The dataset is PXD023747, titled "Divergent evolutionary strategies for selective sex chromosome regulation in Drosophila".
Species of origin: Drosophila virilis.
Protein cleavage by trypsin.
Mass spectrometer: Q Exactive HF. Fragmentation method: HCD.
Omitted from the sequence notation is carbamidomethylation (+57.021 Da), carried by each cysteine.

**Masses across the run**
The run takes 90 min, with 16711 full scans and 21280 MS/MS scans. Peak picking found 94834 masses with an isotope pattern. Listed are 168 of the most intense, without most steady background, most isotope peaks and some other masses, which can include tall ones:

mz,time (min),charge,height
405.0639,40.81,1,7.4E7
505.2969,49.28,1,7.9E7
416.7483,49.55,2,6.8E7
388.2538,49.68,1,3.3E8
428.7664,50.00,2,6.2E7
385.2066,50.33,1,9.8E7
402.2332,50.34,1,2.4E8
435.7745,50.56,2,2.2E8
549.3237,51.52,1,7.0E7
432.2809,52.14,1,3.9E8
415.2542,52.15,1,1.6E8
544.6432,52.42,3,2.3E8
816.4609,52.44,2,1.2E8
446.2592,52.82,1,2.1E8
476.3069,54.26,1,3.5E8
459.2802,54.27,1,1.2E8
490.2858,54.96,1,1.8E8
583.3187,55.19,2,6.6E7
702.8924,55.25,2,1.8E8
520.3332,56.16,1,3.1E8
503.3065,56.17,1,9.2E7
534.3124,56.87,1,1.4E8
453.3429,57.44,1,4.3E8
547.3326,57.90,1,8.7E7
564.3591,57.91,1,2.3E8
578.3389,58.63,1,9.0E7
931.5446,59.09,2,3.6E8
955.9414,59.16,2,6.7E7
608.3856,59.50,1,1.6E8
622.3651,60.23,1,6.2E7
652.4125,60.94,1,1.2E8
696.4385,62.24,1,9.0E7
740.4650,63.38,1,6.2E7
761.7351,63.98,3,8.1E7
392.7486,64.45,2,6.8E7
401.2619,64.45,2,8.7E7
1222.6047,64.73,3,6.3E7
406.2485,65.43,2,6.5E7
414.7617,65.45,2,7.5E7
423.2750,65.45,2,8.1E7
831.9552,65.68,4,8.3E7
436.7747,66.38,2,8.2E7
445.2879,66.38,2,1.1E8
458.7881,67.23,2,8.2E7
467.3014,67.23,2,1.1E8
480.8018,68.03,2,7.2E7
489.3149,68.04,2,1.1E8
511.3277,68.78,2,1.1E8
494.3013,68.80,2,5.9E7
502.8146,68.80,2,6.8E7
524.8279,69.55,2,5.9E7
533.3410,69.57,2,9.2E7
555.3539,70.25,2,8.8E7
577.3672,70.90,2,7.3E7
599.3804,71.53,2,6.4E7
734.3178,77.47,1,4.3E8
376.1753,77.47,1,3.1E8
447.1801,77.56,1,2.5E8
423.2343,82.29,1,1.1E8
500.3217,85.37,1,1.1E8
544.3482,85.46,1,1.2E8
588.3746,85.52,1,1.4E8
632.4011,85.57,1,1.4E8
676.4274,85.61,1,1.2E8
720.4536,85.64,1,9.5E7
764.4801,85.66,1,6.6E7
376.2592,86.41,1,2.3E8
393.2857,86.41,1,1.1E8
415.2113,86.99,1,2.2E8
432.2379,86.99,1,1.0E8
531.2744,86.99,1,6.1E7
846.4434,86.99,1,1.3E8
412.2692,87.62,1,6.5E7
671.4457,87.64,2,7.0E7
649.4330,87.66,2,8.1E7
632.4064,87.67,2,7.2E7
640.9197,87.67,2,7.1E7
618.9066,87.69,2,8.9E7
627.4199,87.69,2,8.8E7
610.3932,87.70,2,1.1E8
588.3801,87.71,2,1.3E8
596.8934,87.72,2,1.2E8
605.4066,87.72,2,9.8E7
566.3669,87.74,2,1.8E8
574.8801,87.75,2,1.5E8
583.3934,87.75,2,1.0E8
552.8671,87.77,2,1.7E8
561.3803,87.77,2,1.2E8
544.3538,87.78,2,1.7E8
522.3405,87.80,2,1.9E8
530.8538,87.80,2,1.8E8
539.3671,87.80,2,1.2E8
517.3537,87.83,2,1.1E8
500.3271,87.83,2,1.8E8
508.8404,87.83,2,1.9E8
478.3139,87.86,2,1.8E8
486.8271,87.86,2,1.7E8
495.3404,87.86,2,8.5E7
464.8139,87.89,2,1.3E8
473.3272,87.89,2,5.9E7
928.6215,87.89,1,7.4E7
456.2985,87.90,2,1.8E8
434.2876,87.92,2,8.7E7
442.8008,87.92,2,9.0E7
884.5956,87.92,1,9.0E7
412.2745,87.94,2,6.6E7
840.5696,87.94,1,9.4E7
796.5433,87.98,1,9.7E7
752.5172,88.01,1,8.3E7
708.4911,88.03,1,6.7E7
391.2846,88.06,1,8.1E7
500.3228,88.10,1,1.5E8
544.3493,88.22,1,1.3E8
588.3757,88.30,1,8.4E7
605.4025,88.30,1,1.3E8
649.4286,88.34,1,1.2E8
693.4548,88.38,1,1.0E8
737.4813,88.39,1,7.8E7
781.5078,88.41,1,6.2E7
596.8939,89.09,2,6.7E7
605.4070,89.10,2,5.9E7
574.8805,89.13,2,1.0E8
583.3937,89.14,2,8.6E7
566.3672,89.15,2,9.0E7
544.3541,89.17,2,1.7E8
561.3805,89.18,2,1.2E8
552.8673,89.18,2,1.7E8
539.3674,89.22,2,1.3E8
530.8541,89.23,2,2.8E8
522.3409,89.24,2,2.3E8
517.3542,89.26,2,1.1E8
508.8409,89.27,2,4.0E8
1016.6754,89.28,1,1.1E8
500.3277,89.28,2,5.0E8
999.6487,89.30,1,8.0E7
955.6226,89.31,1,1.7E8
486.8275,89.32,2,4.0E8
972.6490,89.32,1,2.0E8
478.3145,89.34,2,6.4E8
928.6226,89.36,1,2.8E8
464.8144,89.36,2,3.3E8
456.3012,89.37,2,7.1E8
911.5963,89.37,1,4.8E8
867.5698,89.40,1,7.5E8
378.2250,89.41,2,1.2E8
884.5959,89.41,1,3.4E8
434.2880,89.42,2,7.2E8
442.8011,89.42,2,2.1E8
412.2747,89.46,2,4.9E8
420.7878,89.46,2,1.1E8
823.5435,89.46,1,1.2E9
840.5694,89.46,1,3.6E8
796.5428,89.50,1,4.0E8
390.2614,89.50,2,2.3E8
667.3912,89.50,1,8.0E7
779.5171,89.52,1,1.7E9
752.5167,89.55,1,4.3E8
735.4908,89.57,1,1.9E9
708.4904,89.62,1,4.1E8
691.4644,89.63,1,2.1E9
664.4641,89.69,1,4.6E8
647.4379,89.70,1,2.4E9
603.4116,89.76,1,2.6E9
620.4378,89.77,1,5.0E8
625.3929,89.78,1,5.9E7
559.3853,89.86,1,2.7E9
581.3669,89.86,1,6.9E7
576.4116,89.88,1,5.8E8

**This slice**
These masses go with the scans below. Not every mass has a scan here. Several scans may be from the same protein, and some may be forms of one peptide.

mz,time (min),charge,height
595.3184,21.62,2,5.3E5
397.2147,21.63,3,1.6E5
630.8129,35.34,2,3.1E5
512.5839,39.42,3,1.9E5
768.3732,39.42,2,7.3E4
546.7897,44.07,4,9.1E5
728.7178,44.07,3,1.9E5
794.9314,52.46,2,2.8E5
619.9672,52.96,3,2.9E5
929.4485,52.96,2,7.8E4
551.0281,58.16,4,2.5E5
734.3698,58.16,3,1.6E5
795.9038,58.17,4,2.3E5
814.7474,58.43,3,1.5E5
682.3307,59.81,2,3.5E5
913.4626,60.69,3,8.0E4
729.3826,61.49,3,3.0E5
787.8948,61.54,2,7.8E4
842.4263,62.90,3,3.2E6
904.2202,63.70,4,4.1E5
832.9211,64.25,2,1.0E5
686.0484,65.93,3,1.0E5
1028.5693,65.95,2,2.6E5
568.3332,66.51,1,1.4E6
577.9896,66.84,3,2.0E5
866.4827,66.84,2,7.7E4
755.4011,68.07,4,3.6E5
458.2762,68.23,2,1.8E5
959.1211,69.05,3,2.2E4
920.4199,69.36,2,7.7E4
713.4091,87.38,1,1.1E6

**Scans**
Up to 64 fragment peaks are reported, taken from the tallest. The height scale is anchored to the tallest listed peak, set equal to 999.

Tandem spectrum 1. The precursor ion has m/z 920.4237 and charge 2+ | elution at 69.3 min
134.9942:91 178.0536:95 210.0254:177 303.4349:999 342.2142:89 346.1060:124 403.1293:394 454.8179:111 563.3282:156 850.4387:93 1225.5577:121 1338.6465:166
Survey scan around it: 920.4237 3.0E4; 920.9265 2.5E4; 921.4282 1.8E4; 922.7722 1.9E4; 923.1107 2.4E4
Best hit: [Acetyl]-MDGGVLEDMWTPYKR
ID confidence: 90%
Next best: none found
Annotated peaks: 346.1060 (b3), 403.1293 (b4), 563.3282 (y4), 1225.5577 (y9), 1338.6465 (y10)

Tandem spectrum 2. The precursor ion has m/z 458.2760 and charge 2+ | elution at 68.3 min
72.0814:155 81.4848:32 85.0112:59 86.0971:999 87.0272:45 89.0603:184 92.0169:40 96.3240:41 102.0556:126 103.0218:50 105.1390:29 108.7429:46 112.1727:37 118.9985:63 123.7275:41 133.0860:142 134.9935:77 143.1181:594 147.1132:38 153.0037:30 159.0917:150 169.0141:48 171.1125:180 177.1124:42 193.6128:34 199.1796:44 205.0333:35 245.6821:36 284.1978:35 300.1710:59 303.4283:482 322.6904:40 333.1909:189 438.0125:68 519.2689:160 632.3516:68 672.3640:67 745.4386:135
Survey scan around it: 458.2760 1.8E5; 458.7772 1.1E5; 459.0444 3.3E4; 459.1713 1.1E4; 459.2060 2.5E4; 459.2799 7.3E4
Best hit: GLLLWWK
ID confidence: 80%
Next best: none of these 20%
Annotated peaks: 86.0971 (imm. L/I), 143.1181 (a2), 147.1132 (y1), 159.0917 (imm. W), 171.1125 (b2), 284.1978 (b3), 300.1710 (LW internal), 333.1909 (y2), 519.2689 (y3), 632.3516 (y4), 745.4386 (y5)

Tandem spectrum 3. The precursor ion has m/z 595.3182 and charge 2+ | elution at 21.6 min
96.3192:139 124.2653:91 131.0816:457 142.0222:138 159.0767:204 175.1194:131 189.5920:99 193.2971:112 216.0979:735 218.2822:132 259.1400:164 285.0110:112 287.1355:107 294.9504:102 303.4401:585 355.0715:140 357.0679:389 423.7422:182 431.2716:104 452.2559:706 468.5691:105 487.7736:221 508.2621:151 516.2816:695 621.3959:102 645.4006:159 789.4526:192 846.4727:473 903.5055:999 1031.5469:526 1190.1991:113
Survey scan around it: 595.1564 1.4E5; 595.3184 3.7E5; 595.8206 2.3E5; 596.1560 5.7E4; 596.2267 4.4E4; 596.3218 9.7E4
Best hit: SAGAGGGSTLKQR
ID confidence: 99%
Next best: none found
Annotated peaks: 131.0816 (a2), 159.0767 (b2), 175.1194 (y1), 216.0979 (b3), 259.1400 (a4), 287.1355 (b4), 423.7422 (y8++), 431.2716 (y3), 452.2559 (y9++), 487.7736 (y10++), 508.2621 (b12++), 516.2816 (y11++), 645.4006 (y5), 789.4526 (y7), 846.4727 (y8), 903.5055 (y9), 1031.5469 (y11)

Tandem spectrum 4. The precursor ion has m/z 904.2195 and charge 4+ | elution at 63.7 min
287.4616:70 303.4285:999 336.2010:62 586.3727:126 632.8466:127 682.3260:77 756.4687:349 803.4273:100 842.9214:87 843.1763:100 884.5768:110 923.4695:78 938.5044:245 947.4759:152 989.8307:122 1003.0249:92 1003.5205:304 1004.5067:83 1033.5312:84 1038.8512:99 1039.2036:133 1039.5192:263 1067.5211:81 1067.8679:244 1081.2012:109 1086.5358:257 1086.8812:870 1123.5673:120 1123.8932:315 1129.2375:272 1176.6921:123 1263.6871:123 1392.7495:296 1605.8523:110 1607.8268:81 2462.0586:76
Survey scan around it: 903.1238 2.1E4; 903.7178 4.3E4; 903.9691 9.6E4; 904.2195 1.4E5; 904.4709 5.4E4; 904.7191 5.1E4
Best hit: LLQGSFQASRENYLEGNVNVESYEKGILIQGR via the M+2 peak
ID confidence: 85%
Next best: none of these 15%
Annotated peaks: 586.3727 (y5), 756.4687 (y7), 803.4273 (y14++), 884.5768 (y8), 938.5044 (y17++), 1003.0249 (y18++), 1003.5205 (y18++ 13C), 1067.5211 (y28+++), 1086.5358 (y29+++), 1129.2375 (y30+++), 1176.6921 (y10), 1263.6871 (y11), 1392.7495 (y12), 1605.8523 (y14), 1607.8268 (b14)

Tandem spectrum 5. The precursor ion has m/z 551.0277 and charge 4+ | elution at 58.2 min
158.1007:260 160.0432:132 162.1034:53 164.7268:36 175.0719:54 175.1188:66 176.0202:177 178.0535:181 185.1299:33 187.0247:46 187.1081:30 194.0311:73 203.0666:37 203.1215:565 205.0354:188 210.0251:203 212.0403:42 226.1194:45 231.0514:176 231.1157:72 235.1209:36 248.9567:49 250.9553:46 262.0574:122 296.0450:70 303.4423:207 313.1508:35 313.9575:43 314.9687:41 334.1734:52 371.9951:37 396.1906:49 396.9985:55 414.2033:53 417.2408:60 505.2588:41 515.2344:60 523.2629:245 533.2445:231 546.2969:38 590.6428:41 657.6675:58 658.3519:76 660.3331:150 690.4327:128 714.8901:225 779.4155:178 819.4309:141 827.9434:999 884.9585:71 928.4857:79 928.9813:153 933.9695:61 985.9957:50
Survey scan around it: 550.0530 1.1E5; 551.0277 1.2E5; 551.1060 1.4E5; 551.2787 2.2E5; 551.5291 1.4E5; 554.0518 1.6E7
Best hit: MVDSNPEIERELKNELER
ID confidence: 99%
Next best: none found
Annotated peaks: 175.0719 (DS-CO internal), 175.1188 (y1), 203.0666 (DS internal), 203.1215 (a2), 231.1157 (b2), 417.2408 (y3), 546.2969 (y4), 657.6675 (y16+++), 658.3519 (y10++), 660.3331 (y5), 714.8901 (y11++), 779.4155 (y12++), 819.4309 (y13-NH3++), 827.9434 (y13++), 884.9585 (y14++), 928.4857 (y15++), 928.9813 (y15++ 13C), 985.9957 (y16++)

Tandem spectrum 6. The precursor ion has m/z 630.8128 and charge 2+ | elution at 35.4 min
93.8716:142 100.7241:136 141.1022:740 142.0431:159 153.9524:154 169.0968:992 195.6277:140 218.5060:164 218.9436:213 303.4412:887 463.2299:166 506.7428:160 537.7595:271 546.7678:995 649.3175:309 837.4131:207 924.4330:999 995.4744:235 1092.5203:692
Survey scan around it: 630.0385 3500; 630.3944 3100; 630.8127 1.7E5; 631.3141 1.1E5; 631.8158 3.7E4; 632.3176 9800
Best hit: PAPASSTSVGSGSR
ID confidence: 90%
Next best: none found
Annotated peaks: 141.1022 (a2), 169.0968 (b2), 463.2299 (y5), 537.7595 (y12-H2O++), 546.7678 (y12++), 649.3175 (y7), 837.4131 (y9), 924.4330 (y10), 995.4744 (y11), 1092.5203 (y12)

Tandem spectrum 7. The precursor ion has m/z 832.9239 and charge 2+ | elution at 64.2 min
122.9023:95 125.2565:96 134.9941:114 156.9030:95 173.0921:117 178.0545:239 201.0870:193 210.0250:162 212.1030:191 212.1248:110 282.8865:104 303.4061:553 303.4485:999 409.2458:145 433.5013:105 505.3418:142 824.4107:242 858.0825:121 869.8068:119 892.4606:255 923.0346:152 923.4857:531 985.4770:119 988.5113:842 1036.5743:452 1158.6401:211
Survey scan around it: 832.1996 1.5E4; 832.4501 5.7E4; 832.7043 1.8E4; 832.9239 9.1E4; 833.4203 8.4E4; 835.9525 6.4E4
Best hit: AEAEDILVASAADYVK
ID confidence: 90%
Next best: none found
Annotated peaks: 173.0921 (a2), 201.0870 (b2), 409.2458 (y3), 824.4107 (y8), 923.4857 (y9), 1036.5743 (y10)

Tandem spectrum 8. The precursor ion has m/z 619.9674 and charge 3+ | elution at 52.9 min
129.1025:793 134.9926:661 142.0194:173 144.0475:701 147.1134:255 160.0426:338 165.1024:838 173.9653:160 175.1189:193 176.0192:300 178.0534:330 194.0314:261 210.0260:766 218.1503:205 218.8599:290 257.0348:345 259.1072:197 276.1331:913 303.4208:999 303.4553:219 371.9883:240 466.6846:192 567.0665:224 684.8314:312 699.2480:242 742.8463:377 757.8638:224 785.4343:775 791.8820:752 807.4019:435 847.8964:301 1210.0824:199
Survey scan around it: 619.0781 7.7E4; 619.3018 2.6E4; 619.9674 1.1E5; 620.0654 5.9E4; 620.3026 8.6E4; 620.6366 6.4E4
Best hit: FQVDSETHEPLEVEAK
ID confidence: 90%
Next best: none found
Annotated peaks: 129.1025 (y1-H2O), 147.1134 (y1), 218.1503 (y2), 259.1072 (b2-NH3), 276.1331 (b2), 684.8314 (y12++), 785.4343 (y7), 791.8820 (y14++), 847.8964 (b15-NH3++)

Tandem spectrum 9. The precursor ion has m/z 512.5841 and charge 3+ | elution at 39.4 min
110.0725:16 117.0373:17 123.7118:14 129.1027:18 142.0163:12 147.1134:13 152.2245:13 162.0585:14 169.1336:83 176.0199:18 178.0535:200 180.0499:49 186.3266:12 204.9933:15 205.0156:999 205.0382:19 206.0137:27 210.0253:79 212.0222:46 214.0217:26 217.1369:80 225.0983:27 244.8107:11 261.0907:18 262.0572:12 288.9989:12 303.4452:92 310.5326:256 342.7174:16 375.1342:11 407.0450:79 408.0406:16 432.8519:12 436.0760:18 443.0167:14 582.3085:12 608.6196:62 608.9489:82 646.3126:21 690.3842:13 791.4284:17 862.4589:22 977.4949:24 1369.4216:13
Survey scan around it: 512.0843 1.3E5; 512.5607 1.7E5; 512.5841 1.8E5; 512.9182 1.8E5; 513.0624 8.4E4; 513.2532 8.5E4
Best hit: IMENADATSQEKAK
ID confidence: 90%
Next best: none found
Annotated peaks: 129.1027 (y1-H2O), 147.1134 (y1), 217.1369 (a2), 646.3126 (y12++), 690.3842 (y6), 791.4284 (y7), 862.4589 (y8), 977.4949 (y9)

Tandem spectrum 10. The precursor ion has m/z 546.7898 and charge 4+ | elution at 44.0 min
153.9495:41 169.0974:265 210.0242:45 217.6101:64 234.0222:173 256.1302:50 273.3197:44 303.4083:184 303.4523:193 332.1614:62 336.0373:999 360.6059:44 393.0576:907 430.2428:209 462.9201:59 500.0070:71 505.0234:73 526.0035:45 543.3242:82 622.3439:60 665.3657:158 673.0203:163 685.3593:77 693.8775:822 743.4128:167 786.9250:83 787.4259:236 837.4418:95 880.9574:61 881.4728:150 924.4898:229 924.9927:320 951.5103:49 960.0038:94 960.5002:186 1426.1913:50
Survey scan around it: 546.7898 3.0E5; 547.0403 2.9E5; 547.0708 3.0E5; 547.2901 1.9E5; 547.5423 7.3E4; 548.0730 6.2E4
Best hit: PAPASSTSVGSGSRSPSKLSAPR
ID confidence: 99%
Next best: none found
Annotated peaks: 169.0974 (b2), 256.1302 (PAS internal), 430.2428 (y4), 462.9201 (y14+++), 543.3242 (y5), 665.3657 (y13++), 685.3593 (y14-NH3++), 693.8775 (y14++), 743.4128 (y15++), 786.9250 (y16++), 837.4418 (y17++), 880.9574 (y18++), 924.4898 (y19++), 924.9927 (y19++ 13C), 960.0038 (y20++), 960.5002 (y20++ 13C)

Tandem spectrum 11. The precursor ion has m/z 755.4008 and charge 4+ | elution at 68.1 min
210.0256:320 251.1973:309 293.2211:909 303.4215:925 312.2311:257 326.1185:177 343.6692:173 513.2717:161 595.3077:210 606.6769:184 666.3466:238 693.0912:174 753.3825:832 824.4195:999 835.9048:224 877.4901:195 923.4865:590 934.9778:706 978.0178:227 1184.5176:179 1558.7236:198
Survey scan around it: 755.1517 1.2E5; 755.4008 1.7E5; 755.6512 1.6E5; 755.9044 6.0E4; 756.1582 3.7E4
Best hit: VVLLTDDAGNRAKAEAEDILVASAADYVK via the M+1 peak
ID confidence: 90%
Next best: none found
Annotated peaks: 312.2311 (b3), 595.3077 (y5), 666.3466 (y6), 753.3825 (y7), 824.4195 (y8), 923.4865 (y9), 934.9778 (b18++)

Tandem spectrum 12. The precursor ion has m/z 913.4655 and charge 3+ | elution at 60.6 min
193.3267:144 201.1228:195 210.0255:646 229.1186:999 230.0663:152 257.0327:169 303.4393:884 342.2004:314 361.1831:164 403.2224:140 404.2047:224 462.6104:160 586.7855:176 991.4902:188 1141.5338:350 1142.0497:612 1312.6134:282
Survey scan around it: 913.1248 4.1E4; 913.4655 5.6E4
Best hit: VEIIANDQGNRITPSYVAFTADGER via the M+2 peak
ID confidence: 90%
Next best: none found
Annotated peaks: 201.1228 (a2), 229.1186 (b2), 342.2004 (b3), 361.1831 (y3), 991.4902 (y18++), 1141.5338 (y21++), 1312.6134 (y12)

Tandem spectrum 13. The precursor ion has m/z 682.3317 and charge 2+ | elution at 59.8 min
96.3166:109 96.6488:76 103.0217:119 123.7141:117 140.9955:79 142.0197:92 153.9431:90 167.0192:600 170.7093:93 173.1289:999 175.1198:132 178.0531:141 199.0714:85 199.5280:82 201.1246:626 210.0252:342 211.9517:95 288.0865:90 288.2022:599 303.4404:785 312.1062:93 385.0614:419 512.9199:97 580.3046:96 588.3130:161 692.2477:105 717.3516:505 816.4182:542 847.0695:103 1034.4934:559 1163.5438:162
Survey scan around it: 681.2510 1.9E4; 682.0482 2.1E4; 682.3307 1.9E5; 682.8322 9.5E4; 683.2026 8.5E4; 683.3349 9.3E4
Best hit: SLESMVENADIR
ID confidence: 99%
Next best: none found
Annotated peaks: 173.1289 (a2), 175.1198 (y1), 201.1246 (b2), 288.2022 (y2), 588.3130 (y5), 717.3516 (y6), 816.4182 (y7), 1034.4934 (y9), 1163.5438 (y10)

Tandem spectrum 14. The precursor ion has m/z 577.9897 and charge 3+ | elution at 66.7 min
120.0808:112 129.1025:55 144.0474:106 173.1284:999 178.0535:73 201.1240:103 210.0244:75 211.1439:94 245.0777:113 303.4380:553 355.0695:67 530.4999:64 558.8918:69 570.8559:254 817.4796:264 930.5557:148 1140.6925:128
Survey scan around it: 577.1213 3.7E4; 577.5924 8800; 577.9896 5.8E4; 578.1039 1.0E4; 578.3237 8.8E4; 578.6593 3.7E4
Best hit: SLEDFPLLVDKLSQK
ID confidence: 90%
Next best: none found
Annotated peaks: 120.0808 (imm. F), 129.1025 (y1-H2O), 173.1284 (a2), 201.1240 (b2), 211.1439 (PL internal), 245.0777 (ED internal), 570.8559 (y10++), 817.4796 (y7), 930.5557 (y8), 1140.6925 (y10)

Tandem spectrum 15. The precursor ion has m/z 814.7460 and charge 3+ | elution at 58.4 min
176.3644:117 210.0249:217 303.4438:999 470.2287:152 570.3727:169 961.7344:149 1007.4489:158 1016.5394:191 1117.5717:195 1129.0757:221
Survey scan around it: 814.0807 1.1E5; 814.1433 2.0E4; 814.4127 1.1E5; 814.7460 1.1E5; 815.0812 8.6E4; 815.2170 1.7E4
Best hit: SPPEDTQIAAAEITESETPLKGR via the M+2 peak
ID confidence: 55%
Next best: none of these 45%
Annotated peaks: 570.3727 (y5), 1016.5394 (y9), 1117.5717 (y10)

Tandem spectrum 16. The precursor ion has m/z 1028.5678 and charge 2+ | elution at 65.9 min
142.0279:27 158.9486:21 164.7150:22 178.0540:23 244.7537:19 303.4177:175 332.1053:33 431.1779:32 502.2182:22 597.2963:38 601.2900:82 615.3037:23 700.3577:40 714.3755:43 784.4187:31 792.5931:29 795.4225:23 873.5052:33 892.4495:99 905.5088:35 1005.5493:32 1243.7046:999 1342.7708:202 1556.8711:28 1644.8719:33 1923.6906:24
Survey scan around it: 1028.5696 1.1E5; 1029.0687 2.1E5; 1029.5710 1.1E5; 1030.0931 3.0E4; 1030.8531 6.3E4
Best hit: IGITDDVVPIQSSLSVSAVR
ID confidence: 90%
Next best: none found
Annotated peaks: 431.1779 (TDDV internal), 597.2963 (b6-H2O), 615.3037 (b6), 714.3755 (b7), 795.4225 (b8-H2O), 905.5088 (y9), 1243.7046 (y12), 1342.7708 (y13), 1556.8711 (y15)

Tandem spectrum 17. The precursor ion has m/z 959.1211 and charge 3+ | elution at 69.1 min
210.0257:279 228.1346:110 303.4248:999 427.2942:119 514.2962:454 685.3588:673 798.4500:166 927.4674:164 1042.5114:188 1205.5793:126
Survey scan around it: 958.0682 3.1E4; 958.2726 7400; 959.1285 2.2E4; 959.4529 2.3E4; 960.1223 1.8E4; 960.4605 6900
Best hit: LNPLSYGYNVYEEQYDELGNPIER
ID confidence: 90%
Next best: none found
Annotated peaks: 228.1346 (b2), 514.2962 (y4), 685.3588 (y6), 798.4500 (y7), 1042.5114 (y9), 1205.5793 (y10)

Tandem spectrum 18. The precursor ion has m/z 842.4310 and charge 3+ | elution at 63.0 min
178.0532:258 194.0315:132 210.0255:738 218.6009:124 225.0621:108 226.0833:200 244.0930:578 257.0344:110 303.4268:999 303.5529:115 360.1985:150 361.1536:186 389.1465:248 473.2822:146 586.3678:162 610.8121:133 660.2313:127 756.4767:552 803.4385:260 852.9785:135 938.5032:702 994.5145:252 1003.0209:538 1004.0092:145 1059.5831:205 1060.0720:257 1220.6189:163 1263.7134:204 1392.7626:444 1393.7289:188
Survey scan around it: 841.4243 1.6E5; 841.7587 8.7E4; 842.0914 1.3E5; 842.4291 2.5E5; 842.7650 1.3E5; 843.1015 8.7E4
Best hit: ENYLEGNVNVESYEKGILIQGR via the M+1 peak
ID confidence: 99%
Next best: none found
Annotated peaks: 226.0833 (b2-H2O), 244.0930 (b2), 360.1985 (y3), 389.1465 (b3-H2O), 473.2822 (y4), 586.3678 (y5), 756.4767 (y7), 803.4385 (y14++), 852.9785 (y15++), 938.5032 (y17++), 994.5145 (y18-NH3++), 1003.0209 (y18++), 1059.5831 (y19++), 1263.7134 (y11), 1392.7626 (y12)

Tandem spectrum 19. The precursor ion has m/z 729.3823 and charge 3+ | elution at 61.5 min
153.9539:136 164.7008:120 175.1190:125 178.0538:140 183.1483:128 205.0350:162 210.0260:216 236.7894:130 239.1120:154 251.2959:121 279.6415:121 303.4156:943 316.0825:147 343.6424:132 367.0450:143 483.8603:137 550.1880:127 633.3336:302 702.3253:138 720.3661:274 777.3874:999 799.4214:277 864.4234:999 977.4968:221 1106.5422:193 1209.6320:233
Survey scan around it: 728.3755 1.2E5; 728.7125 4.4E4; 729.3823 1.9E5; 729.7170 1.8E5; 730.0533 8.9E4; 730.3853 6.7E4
Best hit: LKAEDLEPIAELSGSSNLGSR
ID confidence: 90%
Next best: none found
Annotated peaks: 175.1190 (y1), 633.3336 (y6), 720.3661 (y7), 777.3874 (y8), 799.4214 (b7), 864.4234 (y9), 977.4968 (y10), 1106.5422 (y11), 1209.6320 (b11)

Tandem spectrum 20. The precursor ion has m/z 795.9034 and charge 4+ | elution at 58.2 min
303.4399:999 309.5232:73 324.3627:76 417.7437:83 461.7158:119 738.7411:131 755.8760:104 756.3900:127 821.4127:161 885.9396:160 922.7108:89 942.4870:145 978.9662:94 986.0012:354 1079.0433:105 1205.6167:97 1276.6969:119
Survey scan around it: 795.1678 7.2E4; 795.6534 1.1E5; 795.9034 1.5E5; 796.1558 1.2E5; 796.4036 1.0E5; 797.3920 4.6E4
Best hit: AVPLEEQQQSVSLEMAYATASKKEQSAQK via the M+1 peak
ID confidence: 55%
Next best: none of these 45%
Annotated peaks: 821.4127 (y15++), 885.9396 (y16++), 942.4870 (y17++), 986.0012 (y18++), 1079.0433 (y20++), 1276.6969 (y12)

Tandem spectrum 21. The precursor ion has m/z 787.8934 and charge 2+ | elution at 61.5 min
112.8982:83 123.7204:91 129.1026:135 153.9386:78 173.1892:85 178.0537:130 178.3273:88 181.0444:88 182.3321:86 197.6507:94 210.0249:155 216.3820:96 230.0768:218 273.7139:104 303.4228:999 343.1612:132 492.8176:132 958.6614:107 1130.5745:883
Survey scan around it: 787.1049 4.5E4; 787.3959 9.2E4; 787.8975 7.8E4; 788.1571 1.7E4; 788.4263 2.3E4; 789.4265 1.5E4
Best hit: NDLTPQTMQWAIR via the M+1 peak
ID confidence: 80%
Next best: none of these 20%
Annotated peaks: 230.0768 (b2), 343.1612 (b3), 1130.5745 (y9)

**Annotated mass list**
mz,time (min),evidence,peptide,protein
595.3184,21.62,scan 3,SAGAGGGSTLKQR,Protein transport protein Sec61 subunit beta (B4LNA4)
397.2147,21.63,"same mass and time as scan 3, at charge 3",SAGAGGGSTLKQR,Protein transport protein Sec61 subunit beta (B4LNA4)
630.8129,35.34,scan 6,PAPASSTSVGSGSR,Protein transport protein Sec61 subunit beta (B4LNA4)
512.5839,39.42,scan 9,IMENADATSQEKAK,Putative rRNA methyltransferase (B4MA57)
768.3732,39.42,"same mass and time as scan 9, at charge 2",IMENADATSQEKAK,Putative rRNA methyltransferase (B4MA57)
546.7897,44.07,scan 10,PAPASSTSVGSGSRSPSKLSAPR,Protein transport protein Sec61 subunit beta (B4LNA4)
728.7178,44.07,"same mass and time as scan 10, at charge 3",PAPASSTSVGSGSRSPSKLSAPR,Protein transport protein Sec61 subunit beta (B4LNA4)
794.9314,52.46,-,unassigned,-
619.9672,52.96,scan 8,FQVDSETHEPLEVEAK,Exosome complex exonuclease RRP44 (B4LXN5)
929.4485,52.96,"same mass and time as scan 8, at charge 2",FQVDSETHEPLEVEAK,Exosome complex exonuclease RRP44 (B4LXN5)
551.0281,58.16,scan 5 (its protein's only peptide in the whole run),MVDSNPEIERELKNELER,Uncharacterized protein (B4LVY8) (rests on one peptide)
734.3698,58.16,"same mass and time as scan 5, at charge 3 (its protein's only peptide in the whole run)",MVDSNPEIERELKNELER,Uncharacterized protein (B4LVY8) (rests on one peptide)
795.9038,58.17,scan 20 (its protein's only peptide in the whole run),AVPLEEQQQSVSLEMAYATASKKEQSAQK via the M+1 peak (uncertain),"Nucleolar complex protein 3 homolog (B4M4F6), if the peptide is right (rests on one peptide)"
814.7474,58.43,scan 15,SPPEDTQIAAAEITESETPLKGR via the M+2 peak (uncertain),"Guanine nucleotide-binding protein-like 3 homolog (B4M5J2), if the peptide is right"
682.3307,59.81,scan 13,SLESMVENADIR,Guanine nucleotide-binding protein-like 3 homolog (B4M5J2)
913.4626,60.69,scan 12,VEIIANDQGNRITPSYVAFTADGER via the M+2 peak,Endoplasmic reticulum chaperone BIP (B4M8B4)
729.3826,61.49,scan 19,LKAEDLEPIAELSGSSNLGSR,U4/U6.U5 tri-snRNP-associated protein 1 (B4LQI3)
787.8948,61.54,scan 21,NDLTPQTMQWAIR via the M+1 peak (uncertain),"HECT-type E3 ubiquitin transferase (B4MC97), if the peptide is right"
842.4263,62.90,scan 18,ENYLEGNVNVESYEKGILIQGR via the M+1 peak,Exosome complex exonuclease RRP44 (B4LXN5)
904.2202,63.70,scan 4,LLQGSFQASRENYLEGNVNVESYEKGILIQGR via the M+2 peak,Exosome complex exonuclease RRP44 (B4LXN5)
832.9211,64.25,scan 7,AEAEDILVASAADYVK,Exosome complex exonuclease RRP44 (B4LXN5)
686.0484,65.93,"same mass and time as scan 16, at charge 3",IGITDDVVPIQSSLSVSAVR,HECT-type E3 ubiquitin transferase (B4MC97)
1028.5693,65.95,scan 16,IGITDDVVPIQSSLSVSAVR,HECT-type E3 ubiquitin transferase (B4MC97)
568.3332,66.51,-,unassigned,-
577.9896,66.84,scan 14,SLEDFPLLVDKLSQK,Exosome complex exonuclease RRP44 (B4LXN5)
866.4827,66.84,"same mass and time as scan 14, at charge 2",SLEDFPLLVDKLSQK,Exosome complex exonuclease RRP44 (B4LXN5)
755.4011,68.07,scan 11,VVLLTDDAGNRAKAEAEDILVASAADYVK via the M+1 peak,Exosome complex exonuclease RRP44 (B4LXN5)
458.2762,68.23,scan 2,GLLLWWK (uncertain),"Putative rRNA methyltransferase (B4MA57), if the peptide is right"
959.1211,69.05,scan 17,LNPLSYGYNVYEEQYDELGNPIER,U4/U6.U5 tri-snRNP-associated protein 1 (B4LQI3)
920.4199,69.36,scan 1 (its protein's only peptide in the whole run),[Acetyl]-MDGGVLEDMWTPYKR,Nuclear pore complex protein Nup205 (B4M716) (rests on one peptide)
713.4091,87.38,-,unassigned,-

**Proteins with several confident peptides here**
- Scans 3, 6 and 10: 3 peptides of Protein transport protein Sec61 subunit beta (Dvir\GJ20512, B4LNA4). These scans cover residues 2-37 of its 99 residues.
- Scans 4, 7, 8, 11, 14 and 18: 6 peptides of Exosome complex exonuclease RRP44 (Dvir\GJ23805, B4LXN5). These scans cover residues 177-220, 250-281 and 645-660 of its 979 residues.
- Scans 17 and 19: 2 peptides of U4/U6.U5 tri-snRNP-associated protein 1 (Dvir\GJ17470, B4LQI3). These scans cover residues 484-507 and 592-612 of its 961 residues.